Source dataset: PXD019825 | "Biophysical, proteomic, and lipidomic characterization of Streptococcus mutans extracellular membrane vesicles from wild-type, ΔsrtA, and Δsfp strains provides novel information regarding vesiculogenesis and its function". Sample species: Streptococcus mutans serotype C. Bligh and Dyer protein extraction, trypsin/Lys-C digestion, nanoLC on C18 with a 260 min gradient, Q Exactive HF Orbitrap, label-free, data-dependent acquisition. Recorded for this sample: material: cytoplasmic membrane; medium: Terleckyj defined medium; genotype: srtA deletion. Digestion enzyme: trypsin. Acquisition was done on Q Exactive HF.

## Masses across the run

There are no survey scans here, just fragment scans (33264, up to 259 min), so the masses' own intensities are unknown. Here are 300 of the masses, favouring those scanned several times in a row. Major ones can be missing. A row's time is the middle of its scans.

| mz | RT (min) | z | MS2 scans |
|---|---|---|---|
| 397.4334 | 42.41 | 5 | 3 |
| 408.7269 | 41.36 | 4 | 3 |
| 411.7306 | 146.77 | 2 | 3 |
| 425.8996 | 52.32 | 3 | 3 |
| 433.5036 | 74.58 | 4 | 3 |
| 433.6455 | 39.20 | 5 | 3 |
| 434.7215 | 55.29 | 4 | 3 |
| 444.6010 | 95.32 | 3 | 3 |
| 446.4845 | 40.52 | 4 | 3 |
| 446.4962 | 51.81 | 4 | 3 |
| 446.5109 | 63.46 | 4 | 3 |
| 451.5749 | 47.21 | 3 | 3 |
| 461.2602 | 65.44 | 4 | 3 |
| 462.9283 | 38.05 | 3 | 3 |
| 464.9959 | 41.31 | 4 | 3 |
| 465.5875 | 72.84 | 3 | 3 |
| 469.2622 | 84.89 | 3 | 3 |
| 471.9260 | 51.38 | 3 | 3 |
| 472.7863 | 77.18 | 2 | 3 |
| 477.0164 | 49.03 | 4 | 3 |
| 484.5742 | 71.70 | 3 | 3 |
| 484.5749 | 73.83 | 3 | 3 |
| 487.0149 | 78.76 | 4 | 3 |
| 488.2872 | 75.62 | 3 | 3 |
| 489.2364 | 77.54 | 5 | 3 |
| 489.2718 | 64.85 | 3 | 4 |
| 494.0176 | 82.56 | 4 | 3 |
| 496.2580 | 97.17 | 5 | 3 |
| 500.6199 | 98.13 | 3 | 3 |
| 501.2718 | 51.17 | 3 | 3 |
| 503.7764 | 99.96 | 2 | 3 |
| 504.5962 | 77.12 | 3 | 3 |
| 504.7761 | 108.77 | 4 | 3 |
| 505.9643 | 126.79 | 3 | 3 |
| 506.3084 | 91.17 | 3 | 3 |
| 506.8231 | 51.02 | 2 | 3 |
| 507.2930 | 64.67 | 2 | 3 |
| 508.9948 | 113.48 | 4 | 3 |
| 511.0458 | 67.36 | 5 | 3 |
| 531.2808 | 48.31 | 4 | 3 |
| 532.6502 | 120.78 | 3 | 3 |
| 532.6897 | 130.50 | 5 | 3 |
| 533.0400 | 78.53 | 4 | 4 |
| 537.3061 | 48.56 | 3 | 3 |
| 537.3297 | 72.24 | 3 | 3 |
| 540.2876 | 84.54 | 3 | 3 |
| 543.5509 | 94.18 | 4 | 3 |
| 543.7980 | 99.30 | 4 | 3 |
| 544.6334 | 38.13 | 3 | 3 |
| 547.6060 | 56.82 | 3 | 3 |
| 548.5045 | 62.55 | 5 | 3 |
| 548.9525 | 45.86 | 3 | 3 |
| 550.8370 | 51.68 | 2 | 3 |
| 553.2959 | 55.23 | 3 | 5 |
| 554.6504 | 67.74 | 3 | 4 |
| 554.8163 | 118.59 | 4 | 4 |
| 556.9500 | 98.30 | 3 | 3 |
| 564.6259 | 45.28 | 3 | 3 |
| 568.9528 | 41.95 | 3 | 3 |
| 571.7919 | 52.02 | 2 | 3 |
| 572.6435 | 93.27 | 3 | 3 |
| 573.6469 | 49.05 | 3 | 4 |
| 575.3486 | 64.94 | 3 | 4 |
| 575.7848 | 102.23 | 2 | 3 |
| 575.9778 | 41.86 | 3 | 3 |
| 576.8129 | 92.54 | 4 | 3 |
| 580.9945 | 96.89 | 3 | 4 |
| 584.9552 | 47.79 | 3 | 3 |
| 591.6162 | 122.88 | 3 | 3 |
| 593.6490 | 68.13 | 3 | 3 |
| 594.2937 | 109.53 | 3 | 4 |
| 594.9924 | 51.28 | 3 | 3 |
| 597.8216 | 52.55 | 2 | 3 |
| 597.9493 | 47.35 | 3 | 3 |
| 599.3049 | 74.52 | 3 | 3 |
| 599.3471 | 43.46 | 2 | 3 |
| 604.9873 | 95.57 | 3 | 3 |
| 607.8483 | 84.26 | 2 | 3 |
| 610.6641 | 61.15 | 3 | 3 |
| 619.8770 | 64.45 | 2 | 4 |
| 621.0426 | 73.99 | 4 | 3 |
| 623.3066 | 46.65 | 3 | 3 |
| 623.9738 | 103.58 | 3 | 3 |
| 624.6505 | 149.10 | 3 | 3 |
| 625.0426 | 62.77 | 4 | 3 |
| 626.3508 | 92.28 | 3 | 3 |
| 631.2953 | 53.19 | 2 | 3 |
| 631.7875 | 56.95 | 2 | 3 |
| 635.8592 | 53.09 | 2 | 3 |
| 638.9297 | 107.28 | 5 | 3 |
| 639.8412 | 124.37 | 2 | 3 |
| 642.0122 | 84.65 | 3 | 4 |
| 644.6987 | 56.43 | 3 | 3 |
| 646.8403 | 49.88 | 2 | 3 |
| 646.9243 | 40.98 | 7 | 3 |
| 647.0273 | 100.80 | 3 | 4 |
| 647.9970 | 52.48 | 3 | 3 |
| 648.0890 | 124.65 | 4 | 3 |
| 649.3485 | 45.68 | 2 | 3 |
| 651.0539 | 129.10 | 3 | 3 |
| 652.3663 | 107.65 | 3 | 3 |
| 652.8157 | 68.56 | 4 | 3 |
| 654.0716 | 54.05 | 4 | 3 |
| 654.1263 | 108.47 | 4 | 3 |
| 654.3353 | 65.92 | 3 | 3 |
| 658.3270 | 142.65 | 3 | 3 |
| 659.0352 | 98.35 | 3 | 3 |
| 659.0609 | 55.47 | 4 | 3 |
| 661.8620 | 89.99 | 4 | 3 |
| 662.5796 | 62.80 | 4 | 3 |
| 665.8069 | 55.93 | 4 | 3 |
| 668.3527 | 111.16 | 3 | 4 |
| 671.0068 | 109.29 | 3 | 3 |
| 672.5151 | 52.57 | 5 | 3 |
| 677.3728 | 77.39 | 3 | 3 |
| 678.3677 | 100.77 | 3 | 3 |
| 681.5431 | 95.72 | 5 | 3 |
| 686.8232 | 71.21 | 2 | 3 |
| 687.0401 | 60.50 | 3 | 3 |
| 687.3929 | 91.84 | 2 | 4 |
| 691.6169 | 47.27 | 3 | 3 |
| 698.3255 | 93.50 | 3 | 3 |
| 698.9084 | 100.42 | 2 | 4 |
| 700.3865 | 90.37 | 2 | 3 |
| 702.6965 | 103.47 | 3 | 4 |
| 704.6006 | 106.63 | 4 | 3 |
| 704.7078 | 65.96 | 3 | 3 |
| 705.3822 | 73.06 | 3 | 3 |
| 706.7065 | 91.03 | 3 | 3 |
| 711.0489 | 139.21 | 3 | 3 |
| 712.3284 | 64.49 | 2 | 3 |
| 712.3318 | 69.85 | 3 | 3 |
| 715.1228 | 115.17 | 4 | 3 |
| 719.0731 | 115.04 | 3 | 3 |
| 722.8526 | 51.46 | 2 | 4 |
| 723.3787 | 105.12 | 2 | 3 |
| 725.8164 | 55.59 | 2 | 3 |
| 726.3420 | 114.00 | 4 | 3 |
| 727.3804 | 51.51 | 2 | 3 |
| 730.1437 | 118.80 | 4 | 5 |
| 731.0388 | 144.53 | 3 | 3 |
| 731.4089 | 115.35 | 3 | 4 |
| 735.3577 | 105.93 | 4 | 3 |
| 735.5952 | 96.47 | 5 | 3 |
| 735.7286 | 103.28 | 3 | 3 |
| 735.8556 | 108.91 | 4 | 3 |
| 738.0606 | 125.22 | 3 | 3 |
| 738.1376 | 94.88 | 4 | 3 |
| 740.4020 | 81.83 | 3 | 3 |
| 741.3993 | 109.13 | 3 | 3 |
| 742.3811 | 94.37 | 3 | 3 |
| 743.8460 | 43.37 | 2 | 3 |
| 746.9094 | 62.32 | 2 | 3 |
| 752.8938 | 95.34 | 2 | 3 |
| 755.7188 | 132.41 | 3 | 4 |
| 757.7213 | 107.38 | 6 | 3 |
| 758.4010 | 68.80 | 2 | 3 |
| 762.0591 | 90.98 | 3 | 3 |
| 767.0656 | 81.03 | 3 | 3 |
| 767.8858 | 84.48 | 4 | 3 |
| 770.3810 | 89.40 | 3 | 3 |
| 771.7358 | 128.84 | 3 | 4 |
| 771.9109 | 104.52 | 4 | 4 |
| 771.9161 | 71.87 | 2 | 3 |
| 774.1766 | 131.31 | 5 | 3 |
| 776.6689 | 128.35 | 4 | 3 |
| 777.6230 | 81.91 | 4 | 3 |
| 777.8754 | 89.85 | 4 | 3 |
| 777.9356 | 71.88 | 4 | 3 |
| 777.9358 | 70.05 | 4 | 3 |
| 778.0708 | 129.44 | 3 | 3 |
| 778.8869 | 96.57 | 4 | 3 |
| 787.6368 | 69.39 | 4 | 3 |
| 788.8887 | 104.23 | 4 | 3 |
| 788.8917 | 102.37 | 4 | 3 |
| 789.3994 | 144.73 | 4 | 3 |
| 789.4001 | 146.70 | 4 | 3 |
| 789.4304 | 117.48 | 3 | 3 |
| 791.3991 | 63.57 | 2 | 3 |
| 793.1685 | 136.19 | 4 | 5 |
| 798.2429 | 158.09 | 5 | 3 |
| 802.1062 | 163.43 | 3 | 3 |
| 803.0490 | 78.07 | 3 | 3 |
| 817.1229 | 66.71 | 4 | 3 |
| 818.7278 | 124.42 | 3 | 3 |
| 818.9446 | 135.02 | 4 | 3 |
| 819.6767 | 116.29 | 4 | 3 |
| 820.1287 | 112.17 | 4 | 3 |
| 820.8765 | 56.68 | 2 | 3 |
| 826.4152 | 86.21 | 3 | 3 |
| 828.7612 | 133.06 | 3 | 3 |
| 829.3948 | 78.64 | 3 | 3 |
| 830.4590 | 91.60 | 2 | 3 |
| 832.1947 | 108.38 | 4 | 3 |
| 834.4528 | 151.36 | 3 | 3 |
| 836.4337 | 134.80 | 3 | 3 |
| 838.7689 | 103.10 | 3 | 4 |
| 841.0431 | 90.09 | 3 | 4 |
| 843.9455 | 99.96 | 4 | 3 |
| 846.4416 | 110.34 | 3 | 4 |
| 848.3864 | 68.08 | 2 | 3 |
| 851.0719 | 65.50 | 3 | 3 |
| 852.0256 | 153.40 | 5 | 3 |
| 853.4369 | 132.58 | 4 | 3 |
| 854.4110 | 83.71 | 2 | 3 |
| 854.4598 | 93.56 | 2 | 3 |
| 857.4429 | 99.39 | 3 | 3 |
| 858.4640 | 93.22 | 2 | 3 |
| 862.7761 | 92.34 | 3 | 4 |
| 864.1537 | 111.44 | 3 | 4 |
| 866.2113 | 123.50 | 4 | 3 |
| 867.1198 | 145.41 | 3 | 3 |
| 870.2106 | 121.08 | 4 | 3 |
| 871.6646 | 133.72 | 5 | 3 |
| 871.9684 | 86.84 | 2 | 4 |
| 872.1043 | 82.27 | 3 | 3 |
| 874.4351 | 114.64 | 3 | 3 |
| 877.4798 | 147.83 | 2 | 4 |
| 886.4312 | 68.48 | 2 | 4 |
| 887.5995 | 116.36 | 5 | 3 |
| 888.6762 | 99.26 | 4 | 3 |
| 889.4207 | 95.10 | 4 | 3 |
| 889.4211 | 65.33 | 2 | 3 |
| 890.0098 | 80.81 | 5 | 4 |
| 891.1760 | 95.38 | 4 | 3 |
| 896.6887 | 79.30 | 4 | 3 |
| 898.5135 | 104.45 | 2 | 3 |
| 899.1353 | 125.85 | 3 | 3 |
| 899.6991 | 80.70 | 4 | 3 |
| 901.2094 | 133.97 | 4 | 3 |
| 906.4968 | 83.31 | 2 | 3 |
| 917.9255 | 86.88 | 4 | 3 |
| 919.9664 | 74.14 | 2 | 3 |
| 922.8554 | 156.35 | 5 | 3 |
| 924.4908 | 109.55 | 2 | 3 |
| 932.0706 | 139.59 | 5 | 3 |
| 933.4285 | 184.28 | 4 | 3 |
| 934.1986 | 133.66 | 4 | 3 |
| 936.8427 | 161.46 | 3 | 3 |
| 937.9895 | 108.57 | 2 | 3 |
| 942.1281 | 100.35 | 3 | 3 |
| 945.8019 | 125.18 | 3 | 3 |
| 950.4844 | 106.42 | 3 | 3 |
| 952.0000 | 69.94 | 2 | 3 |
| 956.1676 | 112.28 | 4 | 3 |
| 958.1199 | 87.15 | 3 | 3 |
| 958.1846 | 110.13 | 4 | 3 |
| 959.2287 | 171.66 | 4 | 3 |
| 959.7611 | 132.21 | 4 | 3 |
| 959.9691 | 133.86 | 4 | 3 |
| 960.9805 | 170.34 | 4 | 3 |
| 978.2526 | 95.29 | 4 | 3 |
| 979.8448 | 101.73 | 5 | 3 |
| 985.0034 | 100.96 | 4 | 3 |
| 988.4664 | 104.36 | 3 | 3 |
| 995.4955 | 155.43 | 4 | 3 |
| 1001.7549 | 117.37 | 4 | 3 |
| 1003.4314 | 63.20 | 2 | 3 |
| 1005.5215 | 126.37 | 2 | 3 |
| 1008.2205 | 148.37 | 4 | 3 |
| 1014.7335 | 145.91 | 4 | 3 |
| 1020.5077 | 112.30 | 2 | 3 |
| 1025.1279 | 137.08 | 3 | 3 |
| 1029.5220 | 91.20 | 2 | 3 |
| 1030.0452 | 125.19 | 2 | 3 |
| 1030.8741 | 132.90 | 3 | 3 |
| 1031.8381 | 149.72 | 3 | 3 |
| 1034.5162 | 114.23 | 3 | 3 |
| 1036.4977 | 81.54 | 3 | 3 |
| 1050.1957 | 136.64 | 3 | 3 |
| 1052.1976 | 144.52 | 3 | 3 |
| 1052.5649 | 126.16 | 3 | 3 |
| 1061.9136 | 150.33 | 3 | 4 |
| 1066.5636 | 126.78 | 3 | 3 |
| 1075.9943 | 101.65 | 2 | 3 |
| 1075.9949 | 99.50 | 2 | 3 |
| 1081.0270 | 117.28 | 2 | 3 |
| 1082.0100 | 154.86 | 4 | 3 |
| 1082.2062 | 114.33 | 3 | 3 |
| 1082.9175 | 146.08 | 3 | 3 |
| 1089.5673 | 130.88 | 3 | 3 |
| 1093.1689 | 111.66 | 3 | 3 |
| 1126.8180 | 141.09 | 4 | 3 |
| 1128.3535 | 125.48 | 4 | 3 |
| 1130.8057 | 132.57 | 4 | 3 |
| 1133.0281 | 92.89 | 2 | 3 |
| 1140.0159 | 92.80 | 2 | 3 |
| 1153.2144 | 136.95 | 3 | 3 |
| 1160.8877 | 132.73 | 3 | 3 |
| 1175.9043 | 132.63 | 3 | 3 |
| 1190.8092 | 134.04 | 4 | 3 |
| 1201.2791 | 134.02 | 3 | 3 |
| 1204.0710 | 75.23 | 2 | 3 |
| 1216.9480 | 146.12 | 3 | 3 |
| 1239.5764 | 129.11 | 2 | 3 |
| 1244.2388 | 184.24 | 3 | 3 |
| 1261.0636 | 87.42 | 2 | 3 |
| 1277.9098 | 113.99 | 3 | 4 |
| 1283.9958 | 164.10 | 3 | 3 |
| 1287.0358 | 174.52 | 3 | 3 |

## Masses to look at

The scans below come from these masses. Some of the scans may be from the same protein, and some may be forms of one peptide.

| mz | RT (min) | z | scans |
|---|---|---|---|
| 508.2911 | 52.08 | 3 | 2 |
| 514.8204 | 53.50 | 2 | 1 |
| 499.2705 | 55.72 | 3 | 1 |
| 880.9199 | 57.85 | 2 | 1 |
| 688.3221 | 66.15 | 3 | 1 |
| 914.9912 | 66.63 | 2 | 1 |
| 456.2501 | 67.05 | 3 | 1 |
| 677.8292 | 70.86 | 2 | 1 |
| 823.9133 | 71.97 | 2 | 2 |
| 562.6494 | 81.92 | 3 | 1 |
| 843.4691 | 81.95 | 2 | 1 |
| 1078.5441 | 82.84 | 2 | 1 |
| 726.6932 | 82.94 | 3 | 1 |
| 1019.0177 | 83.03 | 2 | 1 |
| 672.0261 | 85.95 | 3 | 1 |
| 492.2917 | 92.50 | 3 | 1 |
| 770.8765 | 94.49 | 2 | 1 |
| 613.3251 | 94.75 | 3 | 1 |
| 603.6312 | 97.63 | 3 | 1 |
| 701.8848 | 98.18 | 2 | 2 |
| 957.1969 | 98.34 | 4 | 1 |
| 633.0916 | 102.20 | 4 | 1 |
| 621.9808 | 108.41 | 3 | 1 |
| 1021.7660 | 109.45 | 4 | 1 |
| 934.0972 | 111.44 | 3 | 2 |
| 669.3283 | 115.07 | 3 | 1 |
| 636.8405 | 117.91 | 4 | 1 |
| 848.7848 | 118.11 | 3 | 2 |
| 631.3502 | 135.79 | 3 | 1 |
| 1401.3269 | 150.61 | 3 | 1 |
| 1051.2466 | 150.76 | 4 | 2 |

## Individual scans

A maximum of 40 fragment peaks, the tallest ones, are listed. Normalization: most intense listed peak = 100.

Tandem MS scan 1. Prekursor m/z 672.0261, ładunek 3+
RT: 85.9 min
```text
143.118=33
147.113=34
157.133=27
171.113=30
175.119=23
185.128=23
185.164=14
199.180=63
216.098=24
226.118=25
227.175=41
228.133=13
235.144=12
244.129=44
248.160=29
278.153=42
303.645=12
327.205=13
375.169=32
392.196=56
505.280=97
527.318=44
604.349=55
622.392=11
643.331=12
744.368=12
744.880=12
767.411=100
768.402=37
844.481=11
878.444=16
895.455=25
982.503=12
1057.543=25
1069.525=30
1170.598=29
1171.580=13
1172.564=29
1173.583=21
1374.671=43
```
Top hit: IGIDKIGFTSSQYVLNMK
Assignment confidence: secure, 99%
Source protein: Hydroxymethylglutaryl-CoA synthase (IGS65_003480, A0AAX1K430)
Labelled peaks:
a2 143.118
y1 147.113
b2 171.113
int(SQ) 216.098
int(LN) 228.133
int(DK) 244.129
y2 278.153
int(VLN) 327.205
y3-NH3 375.169
y3 392.196
y4 505.280
b5 527.318
y5 604.349
b6-H2O 622.392
y6 767.411
y7-NH3 878.444
y8 982.503
y9 1069.525
y12 1374.671

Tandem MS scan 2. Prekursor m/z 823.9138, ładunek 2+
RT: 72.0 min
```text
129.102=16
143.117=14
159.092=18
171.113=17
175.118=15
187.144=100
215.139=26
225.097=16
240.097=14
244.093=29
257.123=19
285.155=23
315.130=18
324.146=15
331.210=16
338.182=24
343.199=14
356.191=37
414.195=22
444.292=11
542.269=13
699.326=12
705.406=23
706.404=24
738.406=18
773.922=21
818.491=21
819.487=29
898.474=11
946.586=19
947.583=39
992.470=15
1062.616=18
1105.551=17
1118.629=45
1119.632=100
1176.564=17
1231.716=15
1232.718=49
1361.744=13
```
Top hit: TIQQYDKDIWHSL
Assignment confidence: secure, 99%
Source protein: Alpha-1,4 glucan phosphorylase (glgP, A0AAX1K2T9)
Labelled peaks:
imm(W) 159.092
a2 187.144
b2 215.139
y3-H2O 338.182
b3 343.199
y3 356.191
y4 542.269
y7 898.474
b8 992.470
b9 1105.551
y9 1176.564
Likely co-fragmented peptide: VANELGDKINFLGVR [z=2] - b2 171.113, y1 175.118, b3 285.155, y3 331.210, b4 414.195, y4 444.292, b7 699.326, y6 705.406, y7 818.491, y8 946.586, y10 1118.629, y11 1231.716

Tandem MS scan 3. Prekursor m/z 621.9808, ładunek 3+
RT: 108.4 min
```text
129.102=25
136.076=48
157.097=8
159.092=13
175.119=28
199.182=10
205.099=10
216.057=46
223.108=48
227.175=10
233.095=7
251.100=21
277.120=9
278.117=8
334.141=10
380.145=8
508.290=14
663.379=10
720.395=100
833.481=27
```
Top hit: SYEFYVNQLGFEVIR
Assignment confidence: probable, 90%
Source protein: Glyoxalase (IGS65_002710, A0A0D6A7M2)
Labelled peaks:
imm(Y) 136.076
y1 175.119
a2 223.108
b2-H2O 233.095
b2 251.100
b3 380.145
y5 663.379
y6 720.395
y7 833.481

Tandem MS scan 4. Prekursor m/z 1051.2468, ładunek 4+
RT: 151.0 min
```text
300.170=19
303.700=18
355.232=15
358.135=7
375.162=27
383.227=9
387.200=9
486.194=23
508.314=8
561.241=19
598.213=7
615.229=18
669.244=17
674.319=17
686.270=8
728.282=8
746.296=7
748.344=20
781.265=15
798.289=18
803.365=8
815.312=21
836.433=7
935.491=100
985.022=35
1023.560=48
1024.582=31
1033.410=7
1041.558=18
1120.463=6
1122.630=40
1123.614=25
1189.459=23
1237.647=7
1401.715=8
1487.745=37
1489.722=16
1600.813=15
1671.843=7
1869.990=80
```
Top hit: DNQQEAEPNYWIEDDSWLVPTAISYDVPFRDFTLK
Assignment confidence: probable, 90%
Source protein: Alpha-1,4 glucan phosphorylase (glgP, A0AAX1K2T9)
Labelled peaks:
int(WI) 300.170
b3 358.135
int(PNY) 375.162
int(PTAI) 383.227
int(SWL) 387.200
b4 486.194
y4 508.314
int(PNYW) 561.241
b5-NH3 598.213
b5 615.229
b6-NH3 669.244
b6 686.270
b7-NH3 798.289
int(PNYWIE) 803.365
b7 815.312
y14^2+ 836.433
y16^2+ 935.491
y17^2+ 985.022
y8 1023.560
y18^2+ 1041.558
y9 1122.630
b10 1189.459
y10 1237.647
y12 1487.745
y13 1600.813
y14 1671.843
y16 1869.990

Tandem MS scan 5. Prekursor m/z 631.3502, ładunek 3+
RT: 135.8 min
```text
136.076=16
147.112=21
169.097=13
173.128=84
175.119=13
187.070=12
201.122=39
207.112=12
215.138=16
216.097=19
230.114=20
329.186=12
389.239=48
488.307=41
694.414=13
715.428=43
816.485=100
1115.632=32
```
Top hit: SITQSFIGEITNIVLEK
Assignment confidence: probable, 90%
Source protein: Lactose phosphotransferase system repressor (lacR, P26422)
Labelled peaks:
y1 147.112
a2 173.128
int(GE) 187.070
b2 201.122
int(IT) 215.138
int(QS) 216.097
int(TQ) 230.114
y3 389.239
y4 488.307
y6 715.428
y7 816.485
y10 1115.632

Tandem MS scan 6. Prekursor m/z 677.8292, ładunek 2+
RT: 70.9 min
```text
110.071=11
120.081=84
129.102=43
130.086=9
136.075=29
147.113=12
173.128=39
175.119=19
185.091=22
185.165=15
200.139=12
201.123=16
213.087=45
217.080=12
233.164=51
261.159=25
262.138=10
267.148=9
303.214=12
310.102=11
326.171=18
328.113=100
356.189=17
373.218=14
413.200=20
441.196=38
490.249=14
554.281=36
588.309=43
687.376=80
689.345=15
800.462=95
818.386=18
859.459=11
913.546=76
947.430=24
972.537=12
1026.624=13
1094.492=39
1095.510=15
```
Top hit: IFFEEAQLDDK
Assignment confidence: secure, 99%
Source protein: Hydroxymethylglutaryl-CoA synthase (IGS65_003480, A0AAX1K430)
Labelled peaks:
imm(F) 120.081
y1-H2O 129.102
y1-NH3 130.086
y1 147.113
a2 233.164
b2 261.159
y2 262.138
y4 490.249
y6 689.345
y7 818.386
y8 947.430
y9 1094.492
Likely co-fragmented peptide: DPDLLIVSQPTR [z=2] - y1 175.119, b2 213.087, b3 328.113, y3 373.218, b4 441.196, b5 554.281, y5 588.309, y6 687.376, y7 800.462, y8 913.546, y9 1026.624

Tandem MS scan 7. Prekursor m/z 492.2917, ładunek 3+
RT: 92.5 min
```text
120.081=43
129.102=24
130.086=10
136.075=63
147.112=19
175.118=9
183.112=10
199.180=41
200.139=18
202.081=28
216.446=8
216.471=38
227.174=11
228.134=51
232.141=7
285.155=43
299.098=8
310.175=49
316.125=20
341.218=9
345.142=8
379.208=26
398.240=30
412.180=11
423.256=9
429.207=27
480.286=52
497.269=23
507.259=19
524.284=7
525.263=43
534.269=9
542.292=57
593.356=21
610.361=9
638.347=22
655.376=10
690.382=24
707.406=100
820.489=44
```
Top hit: LLSNNLINLGLYK
Assignment confidence: secure, 99%
Source protein: Alpha-1,4 glucan phosphorylase (glgP, A0AAX1K2T9)
Labelled peaks:
y1-H2O 129.102
y1-NH3 130.086
imm(Y) 136.075
y1 147.112
a2 199.180
int(NL-CO) 200.139
int(SN) 202.081
b2 227.174
int(NL) 228.134
int(NLG) 285.155
y2 310.175
int(SNN) 316.125
int(NLI) 341.218
int(INLG) 398.240
y3 423.256
int(LSNN) 429.207
y4 480.286
b5-H2O 524.284
b5-NH3 525.263
b5 542.292
y5 593.356
b6-NH3 638.347
b6 655.376
y6-NH3 690.382
y6 707.406
y7 820.489

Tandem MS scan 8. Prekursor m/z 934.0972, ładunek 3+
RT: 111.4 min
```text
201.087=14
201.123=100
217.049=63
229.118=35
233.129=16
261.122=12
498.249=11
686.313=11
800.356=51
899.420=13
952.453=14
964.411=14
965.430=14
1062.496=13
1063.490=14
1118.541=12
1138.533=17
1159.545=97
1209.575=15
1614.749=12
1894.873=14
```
Top hit: DIMDFWRPNYTTTPYVNGMYSTK
Assignment confidence: probable, 90%
Source protein: Hydroxymethylglutaryl-CoA synthase (IGS65_003480, A0AAX1K430)
Labelled peaks:
a2 201.123
b2 229.118
int(PY-CO) 233.129
int(PY) 261.122
y4 498.249
y6 686.313
y7 800.356
y8 899.420
b7 964.411
y9 1062.496
y9 isotope 1063.490
y10 1159.545

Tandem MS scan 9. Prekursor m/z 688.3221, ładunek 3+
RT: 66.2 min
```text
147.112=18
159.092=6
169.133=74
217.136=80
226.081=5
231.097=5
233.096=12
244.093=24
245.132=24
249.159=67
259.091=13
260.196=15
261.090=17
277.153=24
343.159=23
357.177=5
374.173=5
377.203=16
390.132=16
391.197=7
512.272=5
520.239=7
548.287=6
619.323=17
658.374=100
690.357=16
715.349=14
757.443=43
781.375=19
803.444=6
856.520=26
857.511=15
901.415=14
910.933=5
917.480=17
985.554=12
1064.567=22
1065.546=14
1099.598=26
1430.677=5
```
Top hit: IMEEMGGGGHFNLAAC(cam)QLK
Assignment confidence: secure, 99%
Source protein: Cyclic-di-AMP phosphodiesterase (IGS65_007480, A0AAX1K1C2)
Labelled peaks:
y1 147.112
a2 217.136
b2 245.132
y2 260.196
b3 374.173
int(MEE) 390.132
y4 548.287
y5 619.323
y6 690.357
y14^2+ 715.349
y7 803.444
y8 917.480
Likely co-fragmented peptide: YLNEVVPALTEK [z=2] - b2 277.153, y3 377.203, b3 391.197, b4 520.239, y6 658.374, y7 757.443, y9 985.554, y10 1099.598

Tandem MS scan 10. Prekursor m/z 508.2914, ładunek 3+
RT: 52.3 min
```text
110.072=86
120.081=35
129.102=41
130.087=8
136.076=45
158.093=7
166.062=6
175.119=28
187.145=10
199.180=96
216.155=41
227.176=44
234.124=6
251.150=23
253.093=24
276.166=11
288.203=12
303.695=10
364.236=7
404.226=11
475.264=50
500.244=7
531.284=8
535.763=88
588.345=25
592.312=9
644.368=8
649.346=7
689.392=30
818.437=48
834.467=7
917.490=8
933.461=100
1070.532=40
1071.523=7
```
Top hit: ILILHDETLAQTR
Assignment confidence: secure, 99%
Source protein: Hydroxymethylglutaryl-CoA synthase (IGS65_003480, A0AAX1K430)
Labelled peaks:
imm(H) 110.072
y1-NH3 158.093
y1 175.119
a2 199.180
b2 227.176
int(LH) 251.150
int(HD) 253.093
y2 276.166
int(ILH) 364.236
y3 404.226
y4 475.264
y9^2+ 535.763
y5 588.345
y10^2+ 592.312
y6 689.392
y7 818.437
b7 834.467
y8 933.461
y9 1070.532

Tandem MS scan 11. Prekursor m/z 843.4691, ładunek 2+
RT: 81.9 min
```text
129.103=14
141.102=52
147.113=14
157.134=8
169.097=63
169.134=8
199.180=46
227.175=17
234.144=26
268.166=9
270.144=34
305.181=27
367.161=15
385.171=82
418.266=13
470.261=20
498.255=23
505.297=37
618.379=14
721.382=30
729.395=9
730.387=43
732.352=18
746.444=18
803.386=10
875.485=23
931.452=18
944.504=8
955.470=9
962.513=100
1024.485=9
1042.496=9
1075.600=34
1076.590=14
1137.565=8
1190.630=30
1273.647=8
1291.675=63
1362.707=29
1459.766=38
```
Top hit: LIPATDISEQISLASK
Assignment confidence: secure, 99%
Source protein: Alpha-1,4 glucan phosphorylase (glgP, A0AAX1K2T9)
Labelled peaks:
y1-H2O 129.103
int(PA-CO) 141.102
y1 147.113
int(PA) 169.097
a2 199.180
b2 227.175
y2 234.144
int(PAT) 270.144
y3 305.181
int(PATD) 385.171
y4 418.266
int(PATDI) 498.255
y5 505.297
y6 618.379
y14-H2O^2+ 721.382
y14^2+ 730.387
y7 746.444
y8 875.485
y9-H2O 944.504
y9 962.513
y10 1075.600
y11 1190.630
y12-H2O 1273.647
y12 1291.675
y13 1362.707
y14 1459.766

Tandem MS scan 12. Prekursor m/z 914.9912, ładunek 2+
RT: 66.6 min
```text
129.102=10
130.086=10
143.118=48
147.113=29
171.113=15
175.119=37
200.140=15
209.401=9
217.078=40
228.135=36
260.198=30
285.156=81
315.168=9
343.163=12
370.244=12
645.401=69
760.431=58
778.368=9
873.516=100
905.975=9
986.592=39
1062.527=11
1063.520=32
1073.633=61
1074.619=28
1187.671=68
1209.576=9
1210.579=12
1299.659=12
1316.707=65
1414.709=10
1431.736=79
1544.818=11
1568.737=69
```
Top hit: GINLDENSIIDTQIKR
Assignment confidence: secure, 99%
Source protein: Alpha-1,4 glucan phosphorylase (glgP, A0AAX1K2T9)
Labelled peaks:
a2 143.118
b2 171.113
y1 175.119
int(IN-CO) 200.140
int(IN) 228.135
b3 285.156
int(NSI) 315.168
int(NLD) 343.163
int(QIK) 370.244
y5 645.401
y6 760.431
y7 873.516
parent-H2O^2+ 905.975
y8 986.592
y9 1073.633
y10 1187.671
y11 1316.707
y12-NH3 1414.709
y12 1431.736
y13 1544.818

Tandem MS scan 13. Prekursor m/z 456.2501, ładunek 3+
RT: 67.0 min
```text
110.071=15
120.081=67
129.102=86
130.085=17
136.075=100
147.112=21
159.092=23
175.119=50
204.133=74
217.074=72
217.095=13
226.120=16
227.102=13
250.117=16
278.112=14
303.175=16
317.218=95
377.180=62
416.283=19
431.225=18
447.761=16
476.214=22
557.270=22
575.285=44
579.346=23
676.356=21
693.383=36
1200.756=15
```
Top hit: DKMTVVNYVLGK
Assignment confidence: secure, 99%
Source protein: Peptidyl-tRNA hydrolase (pth, A0AAX1K2A4)
Labelled peaks:
y1-H2O 129.102
y1-NH3 130.085
imm(Y) 136.075
y1 147.112
y2 204.133
b2-H2O 226.120
b2-NH3 227.102
int(NY-CO) 250.117
int(NY) 278.112
y3 317.218
int(VNY) 377.180
y4 416.283
b4 476.214
b5-H2O 557.270
b5 575.285
y5 579.346
y6-NH3 676.356
y6 693.383

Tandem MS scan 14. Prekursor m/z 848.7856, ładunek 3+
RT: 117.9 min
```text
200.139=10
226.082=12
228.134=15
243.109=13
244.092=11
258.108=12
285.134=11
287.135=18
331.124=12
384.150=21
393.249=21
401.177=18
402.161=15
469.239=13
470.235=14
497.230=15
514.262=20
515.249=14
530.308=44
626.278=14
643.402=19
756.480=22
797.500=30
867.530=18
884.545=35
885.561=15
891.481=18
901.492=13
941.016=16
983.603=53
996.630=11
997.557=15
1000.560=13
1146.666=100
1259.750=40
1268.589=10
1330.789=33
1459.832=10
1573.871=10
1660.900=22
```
Top hit: TGQNLEQLSNEAIYVQLLHFVK
Assignment confidence: secure, 99%
Source protein: Alpha-1,4 glucan phosphorylase (glgP, A0AAX1K2T9)
Labelled peaks:
int(NL-CO) 200.139
int(NE-H2O) 226.082
int(NL) 228.134
int(QN) 243.109
int(NE) 244.092
int(EQ) 258.108
int(HF) 285.134
b3 287.135
int(SNE) 331.124
b4-NH3 384.150
y3 393.249
b4 401.177
int(SNEA) 402.161
b5-NH3 497.230
b5 514.262
y4 530.308
b6-NH3 626.278
y6 756.480
y8 983.603
y9 1146.666
y10 1259.750
y11 1330.789
y12 1459.832
y13 1573.871
y14 1660.900

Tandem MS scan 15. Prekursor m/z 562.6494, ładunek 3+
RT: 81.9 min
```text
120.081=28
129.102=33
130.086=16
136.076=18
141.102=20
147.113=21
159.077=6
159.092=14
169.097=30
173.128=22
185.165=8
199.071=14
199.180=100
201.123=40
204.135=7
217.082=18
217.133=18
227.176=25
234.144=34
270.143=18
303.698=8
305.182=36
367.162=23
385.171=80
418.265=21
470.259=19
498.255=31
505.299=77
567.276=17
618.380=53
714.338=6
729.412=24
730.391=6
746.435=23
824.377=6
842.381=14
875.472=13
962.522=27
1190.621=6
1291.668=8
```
Same neutral mass as scan 11, in a different charge state and at about the same time. Shared peaks include scan 11's y5, y6, y7, y8, y9, y11, y12 and y14^2+.
Top hit: LIPATDISEQISLASK
Assignment confidence: secure, 99%
Source protein: Alpha-1,4 glucan phosphorylase (glgP, A0AAX1K2T9)
Labelled peaks:
y1-H2O 129.102
y1-NH3 130.086
int(PA-CO) 141.102
y1 147.113
int(AS) 159.077
int(PA) 169.097
int(TD-H2O) 199.071
a2 199.180
y4-NH3^2+ 201.123
int(TD) 217.082
b2 227.176
y2 234.144
int(PAT) 270.143
y3 305.182
int(PATD) 385.171
y4 418.265
int(PATDI) 498.255
y5 505.299
y6 618.380
y7-NH3 729.412
y14^2+ 730.391
y7 746.435
y8 875.472
y9 962.522
y11 1190.621
y12 1291.668

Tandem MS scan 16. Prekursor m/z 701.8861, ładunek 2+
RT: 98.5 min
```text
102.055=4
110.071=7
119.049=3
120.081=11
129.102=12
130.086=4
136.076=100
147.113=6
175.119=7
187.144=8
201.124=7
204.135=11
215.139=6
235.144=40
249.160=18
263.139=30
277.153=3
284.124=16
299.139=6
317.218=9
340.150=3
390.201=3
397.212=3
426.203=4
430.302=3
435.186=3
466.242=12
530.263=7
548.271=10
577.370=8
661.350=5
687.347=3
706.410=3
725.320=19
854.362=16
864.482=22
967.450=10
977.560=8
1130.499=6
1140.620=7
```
Top hit: VYYISAEFLIGK
Assignment confidence: secure, 99%
Source protein: Alpha-1,4 glucan phosphorylase (glgP, A0AAX1K2T9)
Labelled peaks:
imm(E) 102.055
imm(F) 120.081
y1-H2O 129.102
y1-NH3 130.086
imm(Y) 136.076
y1 147.113
int(IS) 201.124
y2 204.135
a2 235.144
int(YI-CO) 249.160
b2 263.139
int(YI) 277.153
y3 317.218
int(EFL) 390.201
b3 426.203
y4 430.302
int(SAEF) 435.186
y5 577.370
y6 706.410
y8 864.482
y9 977.560
y10 1140.620
Likely co-fragmented peptide: EDLGYPADLYLEGSDQYR [z=3] - y1 175.119, y3 466.242, y6 725.320, y7 854.362, y8 967.450

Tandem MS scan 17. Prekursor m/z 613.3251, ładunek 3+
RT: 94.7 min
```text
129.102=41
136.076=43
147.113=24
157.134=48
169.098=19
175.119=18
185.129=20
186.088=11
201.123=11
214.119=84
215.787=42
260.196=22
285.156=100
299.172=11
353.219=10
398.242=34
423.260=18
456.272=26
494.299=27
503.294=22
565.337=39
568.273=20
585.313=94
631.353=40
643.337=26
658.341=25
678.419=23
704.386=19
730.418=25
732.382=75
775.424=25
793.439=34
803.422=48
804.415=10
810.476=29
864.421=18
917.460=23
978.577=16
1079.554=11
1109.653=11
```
Top hit: RWLEFANQDLAAYIK
Assignment confidence: secure, 99%
Source protein: Alpha-1,4 glucan phosphorylase (glgP, A0AAX1K2T9)
Labelled peaks:
y1-H2O 129.102
imm(Y) 136.076
y1 147.113
int(LA-CO) 157.134
int(LA) 185.129
int(AN) 186.088
y2 260.196
y3 423.260
b3 456.272
y4 494.299
y5 565.337
b4 585.313
y6 678.419
a5 704.386
b5 732.382
y7-H2O 775.424
y7 793.439
b6 803.422
b7 917.460

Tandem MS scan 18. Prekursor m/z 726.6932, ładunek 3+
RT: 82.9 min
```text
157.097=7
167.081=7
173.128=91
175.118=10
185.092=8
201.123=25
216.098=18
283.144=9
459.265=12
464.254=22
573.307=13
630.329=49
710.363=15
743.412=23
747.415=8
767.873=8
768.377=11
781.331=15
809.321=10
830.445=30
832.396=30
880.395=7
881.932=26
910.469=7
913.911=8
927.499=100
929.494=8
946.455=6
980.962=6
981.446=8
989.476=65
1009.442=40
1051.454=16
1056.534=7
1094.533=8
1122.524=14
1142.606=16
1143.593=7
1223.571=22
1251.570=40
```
Top hit: SISQVEDVELEPSLGNGGLGR, carrying a sodium ion in place of a proton (+21.982 Da) at an undetermined site
Assignment confidence: probable, 90%
Source protein: Alpha-1,4 glucan phosphorylase (glgP, A0AAX1K2T9)
Labelled peaks:
int(PS-CO) 157.097
int(PS-H2O) 167.081
a2 173.128
y1 175.118
int(PS) 185.092
b2 201.123
int(SQ) 216.098
y5 459.265
y10^2+ 464.254
y6 573.307
y7 630.329
y8 743.412
y15^2+ 767.873
y15^2+ isotope 768.377
b7 781.331
y9 830.445
y16^2+ 832.396
b8 880.395
y17^2+ 881.932
y10-NH3 910.469
y10 927.499
y19-NH3^2+ 980.962
a9 981.446
y19^2+ 989.476
b9 1009.442
y11 1056.534
a10 1094.533
b10 1122.524
a11 1223.571
b11 1251.570

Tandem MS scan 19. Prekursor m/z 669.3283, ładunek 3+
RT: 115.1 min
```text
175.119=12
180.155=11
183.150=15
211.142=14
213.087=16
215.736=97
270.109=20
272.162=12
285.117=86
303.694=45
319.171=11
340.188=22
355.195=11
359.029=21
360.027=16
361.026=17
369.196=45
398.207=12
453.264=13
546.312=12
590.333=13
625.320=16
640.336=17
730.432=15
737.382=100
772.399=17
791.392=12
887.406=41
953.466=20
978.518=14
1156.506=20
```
Top hit: KMAFFFDPDGLPLELHE
Assignment confidence: secure, 99%
Source protein: Glyoxalase (IGS65_002710, A0A0D6A7M2)
Labelled peaks:
int(DP) 213.087
int(PDG) 270.109
y2 285.117
int(PLE) 340.188
y6^2+ 369.196
y3 398.207
int(PLELH) 590.333
b5 625.320
y5 640.336
y6 737.382
b6 772.399
b7 887.406
b10 1156.506

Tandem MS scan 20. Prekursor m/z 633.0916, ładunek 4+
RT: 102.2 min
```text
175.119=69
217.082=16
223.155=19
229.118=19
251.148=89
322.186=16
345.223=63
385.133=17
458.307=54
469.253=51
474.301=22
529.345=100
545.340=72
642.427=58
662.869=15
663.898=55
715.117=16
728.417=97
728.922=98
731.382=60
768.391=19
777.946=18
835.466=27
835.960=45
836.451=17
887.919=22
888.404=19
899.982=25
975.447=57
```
Top hit: HLAFYVEDVEASRQELIALGIR
Assignment confidence: secure, 99%
Source protein: Glyoxalase (IGS65_002710, A0A0D6A7M2)
Labelled peaks:
y1 175.119
a2 223.155
int(VE) 229.118
b2 251.148
b3 322.186
y3 345.223
y4 458.307
b4 469.253
y5 529.345
y6 642.427
y12^2+ 663.898
y13^2+ 728.417
y13^2+ isotope 728.922
b6 731.382
y14^2+ 777.946
y15^2+ 835.466
y15^2+ isotope 835.960
b15^2+ 887.919
y16^2+ 899.982
b8 975.447

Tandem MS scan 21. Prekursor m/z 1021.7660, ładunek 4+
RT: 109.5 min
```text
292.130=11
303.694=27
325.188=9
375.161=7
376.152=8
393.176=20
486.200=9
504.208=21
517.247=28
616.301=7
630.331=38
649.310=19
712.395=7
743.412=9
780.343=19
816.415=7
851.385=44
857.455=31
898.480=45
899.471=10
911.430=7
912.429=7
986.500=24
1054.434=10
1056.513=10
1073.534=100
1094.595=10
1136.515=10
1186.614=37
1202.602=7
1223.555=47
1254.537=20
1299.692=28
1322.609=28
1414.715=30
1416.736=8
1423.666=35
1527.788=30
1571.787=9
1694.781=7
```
Top hit: QYTQITVTGNEAEHSDLPTNKEVLDLISENILNNNR with an M+1 precursor
Assignment confidence: favoured, 80%
Source protein: Alpha/beta hydrolase (IGS65_008585, A0AAX1K294), if the peptide is right
Labelled peaks:
b2 292.130
b3-H2O 375.161
b3-NH3 376.152
b3 393.176
b4-NH3 504.208
y4 517.247
b5-H2O 616.301
y5 630.331
y6 743.412
b7-H2O 816.415
y7 857.455
y8 986.500
y9-NH3 1056.513
y9 1073.534
y10 1186.614
y11 1299.692
y12 1414.715
y13 1527.788

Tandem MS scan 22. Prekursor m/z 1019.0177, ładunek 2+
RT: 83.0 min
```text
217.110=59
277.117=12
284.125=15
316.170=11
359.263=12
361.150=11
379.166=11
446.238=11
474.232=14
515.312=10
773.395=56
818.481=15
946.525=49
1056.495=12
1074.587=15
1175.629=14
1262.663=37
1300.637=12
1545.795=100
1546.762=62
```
Top hit: YGIGTPGESTQGAGSIAMLVK
Assignment confidence: probable, 90%
Source protein: Hydroxymethylglutaryl-CoA synthase (IGS65_003480, A0AAX1K430)
Labelled peaks:
b3-H2O 316.170
y3 359.263
b5-H2O 474.232
y16^2+ 773.395
y8 818.481
y10 946.525
y11 1074.587
y12 1175.629
y13 1262.663
y16 1545.795

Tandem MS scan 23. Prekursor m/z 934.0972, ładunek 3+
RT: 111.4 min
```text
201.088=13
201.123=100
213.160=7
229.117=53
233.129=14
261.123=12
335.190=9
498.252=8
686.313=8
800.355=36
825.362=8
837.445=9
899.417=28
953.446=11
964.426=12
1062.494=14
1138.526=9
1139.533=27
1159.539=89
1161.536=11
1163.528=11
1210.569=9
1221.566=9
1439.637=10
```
The same precursor as scan 8 and at about the same time. Recurring here: scan 8's b2, b7, y4, y6, y7, y8, y9 and y10.
Top hit: DIMDFWRPNYTTTPYVNGMYSTK
Assignment confidence: probable, 90%
Source protein: Hydroxymethylglutaryl-CoA synthase (IGS65_003480, A0AAX1K430)
Labelled peaks:
a2 201.123
b2 229.117
int(PY-CO) 233.129
int(PY) 261.123
y3 335.190
y4 498.252
y6 686.313
y7 800.355
y8 899.417
b7 964.426
y9 1062.494
y10 1159.539
b11 1439.637

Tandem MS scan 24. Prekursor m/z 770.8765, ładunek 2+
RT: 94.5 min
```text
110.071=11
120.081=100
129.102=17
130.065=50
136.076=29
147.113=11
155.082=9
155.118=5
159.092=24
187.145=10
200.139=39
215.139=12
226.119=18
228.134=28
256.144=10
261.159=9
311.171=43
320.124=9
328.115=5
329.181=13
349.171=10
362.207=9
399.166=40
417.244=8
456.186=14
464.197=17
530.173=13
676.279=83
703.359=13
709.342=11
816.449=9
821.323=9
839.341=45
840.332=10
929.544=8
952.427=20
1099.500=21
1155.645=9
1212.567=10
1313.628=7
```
Top hit: NLTLFLYPDDSDK
Assignment confidence: secure, 99%
Source protein: Alpha-1,4 glucan phosphorylase (glgP, A0AAX1K2T9)
Labelled peaks:
imm(F) 120.081
y1-H2O 129.102
imm(Y) 136.076
y1 147.113
int(LT-CO) 187.145
a2 200.139
int(LT) 215.139
b2 228.134
int(LF) 261.159
b3-H2O 311.171
int(PDD) 328.115
b3 329.181
y3 349.171
int(TLF) 362.207
y4 464.197
int(PDDSD) 530.173
y6 676.279
y7-H2O 821.323
y7 839.341
y8 952.427
y9 1099.500
y10 1212.567
y11 1313.628

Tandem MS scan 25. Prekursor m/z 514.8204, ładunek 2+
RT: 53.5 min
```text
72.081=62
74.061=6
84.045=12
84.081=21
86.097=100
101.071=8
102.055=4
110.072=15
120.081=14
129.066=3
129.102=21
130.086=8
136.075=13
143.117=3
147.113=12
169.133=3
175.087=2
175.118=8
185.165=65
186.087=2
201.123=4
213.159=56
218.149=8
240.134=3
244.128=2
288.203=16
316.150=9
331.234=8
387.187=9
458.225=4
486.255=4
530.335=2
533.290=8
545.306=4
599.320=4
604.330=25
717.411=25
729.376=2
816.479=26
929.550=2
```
Top hit: VLVLASDIAK
Assignment confidence: secure, 99%
Source protein: Hydroxymethylglutaryl-CoA synthase (IGS65_003480, A0AAX1K430)
Labelled peaks:
imm(V) 72.081
imm(K-NH3) 84.081
imm(L/I) 86.097
y1-H2O 129.102
y1-NH3 130.086
y1 147.113
a2 185.165
y2-NH3 201.123
b2 213.159
y2 218.149
int(SDI) 316.150
y3 331.234
int(LASD) 387.187
y5 533.290
y6 604.330
y7 717.411
y8 816.479

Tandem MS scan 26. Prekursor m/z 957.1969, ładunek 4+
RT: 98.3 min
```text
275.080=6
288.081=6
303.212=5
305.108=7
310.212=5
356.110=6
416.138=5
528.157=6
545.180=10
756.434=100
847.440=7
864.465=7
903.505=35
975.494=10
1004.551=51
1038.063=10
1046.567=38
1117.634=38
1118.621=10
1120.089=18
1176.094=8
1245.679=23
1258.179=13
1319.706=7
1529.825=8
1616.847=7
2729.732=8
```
Top hit: none found
Part of the spectrum fits: GDDQEFSEENC(cam)FQFPLQHSGNIQLTFPENIRK [z=4] - b3 288.081, y2 303.212, b4 416.138, b5 545.180, y6 756.434, y7 903.505, y8 1004.551, y9 1117.634

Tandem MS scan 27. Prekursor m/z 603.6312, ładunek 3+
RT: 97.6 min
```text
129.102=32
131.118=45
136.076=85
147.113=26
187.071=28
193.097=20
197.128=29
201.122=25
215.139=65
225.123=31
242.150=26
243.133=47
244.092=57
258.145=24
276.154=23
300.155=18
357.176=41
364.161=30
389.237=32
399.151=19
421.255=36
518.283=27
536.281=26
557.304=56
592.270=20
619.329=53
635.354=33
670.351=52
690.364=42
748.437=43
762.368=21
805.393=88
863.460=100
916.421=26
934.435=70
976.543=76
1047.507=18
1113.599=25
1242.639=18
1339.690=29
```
Top hit: ELIGEGYLEDATELEK
Assignment confidence: secure, 99%
Source protein: Alpha-1,4 glucan phosphorylase (glgP, A0AAX1K2T9)
Labelled peaks:
y1-H2O 129.102
imm(Y) 136.076
y1 147.113
int(GE) 187.071
a2 215.139
b2-H2O 225.123
b2 243.133
int(GEG) 244.092
y2-H2O 258.145
y2 276.154
int(IGE) 300.155
y3 389.237
y4 518.283
y5 619.329
y6 690.364
b7 762.368
y7 805.393
y8-H2O 916.421
y8 934.435
y9 1047.507
Likely co-fragmented peptide: LQDIPEHIDIVDVFR [z=3] - b2 242.150, b3 357.176, y3 421.255, y4 536.281, y5 635.354, y6 748.437, y7 863.460, y8 976.543, y9 1113.599, y10 1242.639, y11 1339.690

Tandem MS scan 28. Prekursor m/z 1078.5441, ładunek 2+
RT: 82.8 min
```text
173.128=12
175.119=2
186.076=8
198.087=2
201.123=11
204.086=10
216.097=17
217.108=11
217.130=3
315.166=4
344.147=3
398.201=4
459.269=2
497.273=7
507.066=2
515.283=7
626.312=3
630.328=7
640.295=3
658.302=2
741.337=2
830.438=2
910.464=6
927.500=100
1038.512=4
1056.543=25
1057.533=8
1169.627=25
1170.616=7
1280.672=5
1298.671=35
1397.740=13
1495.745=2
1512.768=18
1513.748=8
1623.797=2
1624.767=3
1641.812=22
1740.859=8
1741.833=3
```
Relative to scan 18, this peptide measures about 21.98 Da lighter. Recurring here: scan 18's b2, y1, y5, y7, y10 and y11.
Top hit: SISQVEDVELEPSLGNGGLGR
Assignment confidence: secure, 99%
Source protein: Alpha-1,4 glucan phosphorylase (glgP, A0AAX1K2T9)
Labelled peaks:
a2 173.128
y1 175.119
int(SQ-H2O) 198.087
b2 201.123
int(SQ) 216.097
int(SQV) 315.166
int(VED) 344.147
b4-H2O 398.201
y5 459.269
b5-H2O 497.273
b5 515.283
b6-H2O 626.312
y7 630.328
b7-H2O 741.337
y10 927.500
y11 1056.543
y12 1169.627
y13-H2O 1280.672
y13 1298.671
y14 1397.740
y15-NH3 1495.745
y15 1512.768
y16-H2O 1623.797
y16-NH3 1624.767
y16 1641.812

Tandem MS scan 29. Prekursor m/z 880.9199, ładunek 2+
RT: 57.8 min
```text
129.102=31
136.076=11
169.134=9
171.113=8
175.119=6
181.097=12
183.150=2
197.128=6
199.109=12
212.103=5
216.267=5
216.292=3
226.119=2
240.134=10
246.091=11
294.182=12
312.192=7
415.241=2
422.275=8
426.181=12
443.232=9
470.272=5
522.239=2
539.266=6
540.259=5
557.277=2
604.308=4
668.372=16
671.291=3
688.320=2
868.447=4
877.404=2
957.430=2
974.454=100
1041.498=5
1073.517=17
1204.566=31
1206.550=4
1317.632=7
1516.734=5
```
Top hit: MNPTIMVPGSEATQER
Assignment confidence: secure, 99%
Source protein: Alpha/beta hydrolase (IGS65_008585, A0AAX1K294)
Labelled peaks:
int(VP-CO) 169.134
int(PT-CO) 171.113
y1 175.119
int(PT-H2O) 181.097
int(VP) 197.128
int(PT) 199.109
int(NP) 212.103
b2 246.091
int(PTI-H2O) 294.182
int(PTI) 312.192
b4-H2O 426.181
int(PTIM) 443.232
b5-H2O 539.266
b5 557.277
y5 604.308
b6-NH3 671.291
b6 688.320
y8 877.404
y9-NH3 957.430
y9 974.454
y10 1073.517
y11 1204.566
y12 1317.632

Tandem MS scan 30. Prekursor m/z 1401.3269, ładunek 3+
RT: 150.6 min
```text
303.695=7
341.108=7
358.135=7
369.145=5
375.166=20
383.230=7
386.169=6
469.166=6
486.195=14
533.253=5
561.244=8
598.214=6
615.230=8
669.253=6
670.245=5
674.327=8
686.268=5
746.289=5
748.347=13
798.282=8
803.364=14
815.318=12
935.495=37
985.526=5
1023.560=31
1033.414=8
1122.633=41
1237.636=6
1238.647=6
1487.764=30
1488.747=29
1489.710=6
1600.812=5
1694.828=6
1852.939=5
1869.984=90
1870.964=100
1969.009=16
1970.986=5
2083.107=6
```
The same neutral mass as scan 4, at another charge and at about the same time. Shared peaks include scan 4's b7, y8, y9, y10, y12, y13, y16 and y16^2+.
Top hit: DNQQEAEPNYWIEDDSWLVPTAISYDVPFRDFTLK
Assignment confidence: probable, 90%
Source protein: Alpha-1,4 glucan phosphorylase (glgP, A0AAX1K2T9)
Labelled peaks:
b3-NH3 341.108
b3 358.135
int(PNY) 375.166
int(PTAI) 383.230
int(QQE) 386.169
b4-NH3 469.166
b4 486.195
int(PNYW) 561.244
b5-NH3 598.214
b5 615.230
b6-NH3 669.253
int(PNYWI) 674.327
b6 686.268
b7-NH3 798.282
b7 815.318
y16^2+ 935.495
y8 1023.560
y9 1122.633
y10 1237.636
y10 isotope 1238.647
y12 1487.764
y13 1600.812
y16-NH3 1852.939
y16 1869.984
y17 1969.009

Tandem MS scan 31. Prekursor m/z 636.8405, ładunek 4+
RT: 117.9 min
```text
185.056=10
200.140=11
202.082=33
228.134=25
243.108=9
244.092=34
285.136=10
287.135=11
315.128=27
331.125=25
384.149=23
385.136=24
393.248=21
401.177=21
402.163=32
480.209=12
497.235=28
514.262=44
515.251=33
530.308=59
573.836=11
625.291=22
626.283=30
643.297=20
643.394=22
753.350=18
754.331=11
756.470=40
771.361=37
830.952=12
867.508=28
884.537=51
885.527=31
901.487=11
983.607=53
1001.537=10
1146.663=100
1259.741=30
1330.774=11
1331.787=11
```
Same neutral mass as scan 14, at another charge and at about the same time. Recurring here: that scan's b5, y3, y4, y6, y8, y9, y10 and y11.
Top hit: TGQNLEQLSNEAIYVQLLHFVK
Assignment confidence: secure, 99%
Source protein: Alpha-1,4 glucan phosphorylase (glgP, A0AAX1K2T9)
Labelled peaks:
int(NL-CO) 200.140
int(SN) 202.082
int(NL) 228.134
int(QN) 243.108
int(NE) 244.092
int(HF) 285.136
b3 287.135
int(NEA) 315.128
int(SNE) 331.125
b4-NH3 384.149
y3 393.248
b4 401.177
int(SNEA) 402.163
b5-NH3 497.235
b5 514.262
y4 530.308
y9^2+ 573.836
b6-H2O 625.291
b6-NH3 626.283
b6 643.297
y5 643.394
b7-H2O 753.350
b7-NH3 754.331
y6 756.470
b7 771.361
y14^2+ 830.952
y7-NH3 867.508
y7 884.537
y8 983.607
y9 1146.663
y10 1259.741
y11 1330.774
y11 isotope 1331.787

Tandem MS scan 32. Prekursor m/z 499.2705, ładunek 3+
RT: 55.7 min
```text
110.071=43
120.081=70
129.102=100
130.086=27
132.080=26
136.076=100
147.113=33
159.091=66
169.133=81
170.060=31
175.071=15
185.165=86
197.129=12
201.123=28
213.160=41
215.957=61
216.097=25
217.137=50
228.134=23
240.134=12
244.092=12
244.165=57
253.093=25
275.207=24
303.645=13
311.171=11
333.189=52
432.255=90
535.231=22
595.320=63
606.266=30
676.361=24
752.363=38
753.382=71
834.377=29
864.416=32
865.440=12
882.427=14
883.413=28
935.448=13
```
Top hit: WLDHALDELQKK
Assignment confidence: uncertain, 60%
Source protein: Alpha/beta hydrolase (IGS65_008585, A0AAX1K294), if the peptide is right
Labelled peaks:
imm(H) 110.071
y1-H2O 129.102
y1-NH3 130.086
y1 147.113
imm(W) 159.091
y2 275.207

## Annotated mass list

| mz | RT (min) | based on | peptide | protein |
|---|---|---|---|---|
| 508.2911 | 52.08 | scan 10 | ILILHDETLAQTR | Hydroxymethylglutaryl-CoA synthase (A0AAX1K430) |
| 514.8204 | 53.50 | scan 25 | VLVLASDIAK | Hydroxymethylglutaryl-CoA synthase (A0AAX1K430) |
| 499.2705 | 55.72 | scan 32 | WLDHALDELQKK (uncertain) | Alpha/beta hydrolase (A0AAX1K294), if the peptide is right |
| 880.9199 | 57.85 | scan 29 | MNPTIMVPGSEATQER | Alpha/beta hydrolase (A0AAX1K294) |
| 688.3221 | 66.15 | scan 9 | IMEEMGGGGHFNLAAC(cam)QLK | Cyclic-di-AMP phosphodiesterase (A0AAX1K1C2) |
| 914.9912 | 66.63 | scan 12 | GINLDENSIIDTQIKR | glgP |
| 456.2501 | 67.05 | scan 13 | DKMTVVNYVLGK | pth |
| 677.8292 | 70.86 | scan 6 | IFFEEAQLDDK | Hydroxymethylglutaryl-CoA synthase (A0AAX1K430) |
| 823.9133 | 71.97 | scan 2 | TIQQYDKDIWHSL | glgP |
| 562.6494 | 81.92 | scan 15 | LIPATDISEQISLASK | glgP |
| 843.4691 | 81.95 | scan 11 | LIPATDISEQISLASK | glgP |
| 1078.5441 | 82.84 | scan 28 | SISQVEDVELEPSLGNGGLGR | glgP |
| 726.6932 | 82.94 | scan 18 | SISQVEDVELEPSLGNGGLGR plus a sodium ion in place of a proton (+21.982 Da), site not determined | glgP |
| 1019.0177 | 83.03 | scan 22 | YGIGTPGESTQGAGSIAMLVK | Hydroxymethylglutaryl-CoA synthase (A0AAX1K430) |
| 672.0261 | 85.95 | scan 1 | IGIDKIGFTSSQYVLNMK | Hydroxymethylglutaryl-CoA synthase (A0AAX1K430) |
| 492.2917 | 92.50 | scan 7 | LLSNNLINLGLYK | glgP |
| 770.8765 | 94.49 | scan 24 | NLTLFLYPDDSDK | glgP |
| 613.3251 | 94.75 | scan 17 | RWLEFANQDLAAYIK | glgP |
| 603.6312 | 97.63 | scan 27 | ELIGEGYLEDATELEK | glgP |
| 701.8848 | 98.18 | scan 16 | VYYISAEFLIGK | glgP |
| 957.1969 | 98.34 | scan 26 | unassigned | - |
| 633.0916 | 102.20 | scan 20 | HLAFYVEDVEASRQELIALGIR | Glyoxalase (A0A0D6A7M2) |
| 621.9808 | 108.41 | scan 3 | SYEFYVNQLGFEVIR | Glyoxalase (A0A0D6A7M2) |
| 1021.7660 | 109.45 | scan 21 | QYTQITVTGNEAEHSDLPTNKEVLDLISENILNNNR with an M+1 precursor (uncertain) | Alpha/beta hydrolase (A0AAX1K294), if the peptide is right |
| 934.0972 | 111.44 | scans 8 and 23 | DIMDFWRPNYTTTPYVNGMYSTK | Hydroxymethylglutaryl-CoA synthase (A0AAX1K430) |
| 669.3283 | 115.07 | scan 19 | KMAFFFDPDGLPLELHE | Glyoxalase (A0A0D6A7M2) |
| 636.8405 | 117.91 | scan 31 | TGQNLEQLSNEAIYVQLLHFVK | glgP |
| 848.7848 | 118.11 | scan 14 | TGQNLEQLSNEAIYVQLLHFVK | glgP |
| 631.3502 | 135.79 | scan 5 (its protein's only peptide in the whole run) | SITQSFIGEITNIVLEK | lacR (rests on one peptide) |
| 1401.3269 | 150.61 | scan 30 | DNQQEAEPNYWIEDDSWLVPTAISYDVPFRDFTLK | glgP |
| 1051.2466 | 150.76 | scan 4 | DNQQEAEPNYWIEDDSWLVPTAISYDVPFRDFTLK | glgP |

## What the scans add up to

- Scans 1, 6, 8, 10, 22, 23 and 25: 6 peptides of Hydroxymethylglutaryl-CoA synthase (IGS65_003480, A0AAX1K430). These scans cover residues 3-20, 133-163, 168-203 and 350-360 of its 391 residues.
- Scans 2, 4, 7, 11, 12, 14, 15, 16, 17, 18, 24, 27, 28, 30 and 31: 11 peptides of Alpha-1,4 glucan phosphorylase (glgP, A0AAX1K2T9). These scans cover residues 16-37, 52-76, 88-108, 142-176, 222-234, 419-449, 483-498, 584-599 and 746-758 of its 758 residues.
- Scans 3, 19 and 20: 3 peptides of Glyoxalase (IGS65_002710, A0A0D6A7M2). These scans cover residues 19-33, 84-105 and 118-134 of its 134 residues.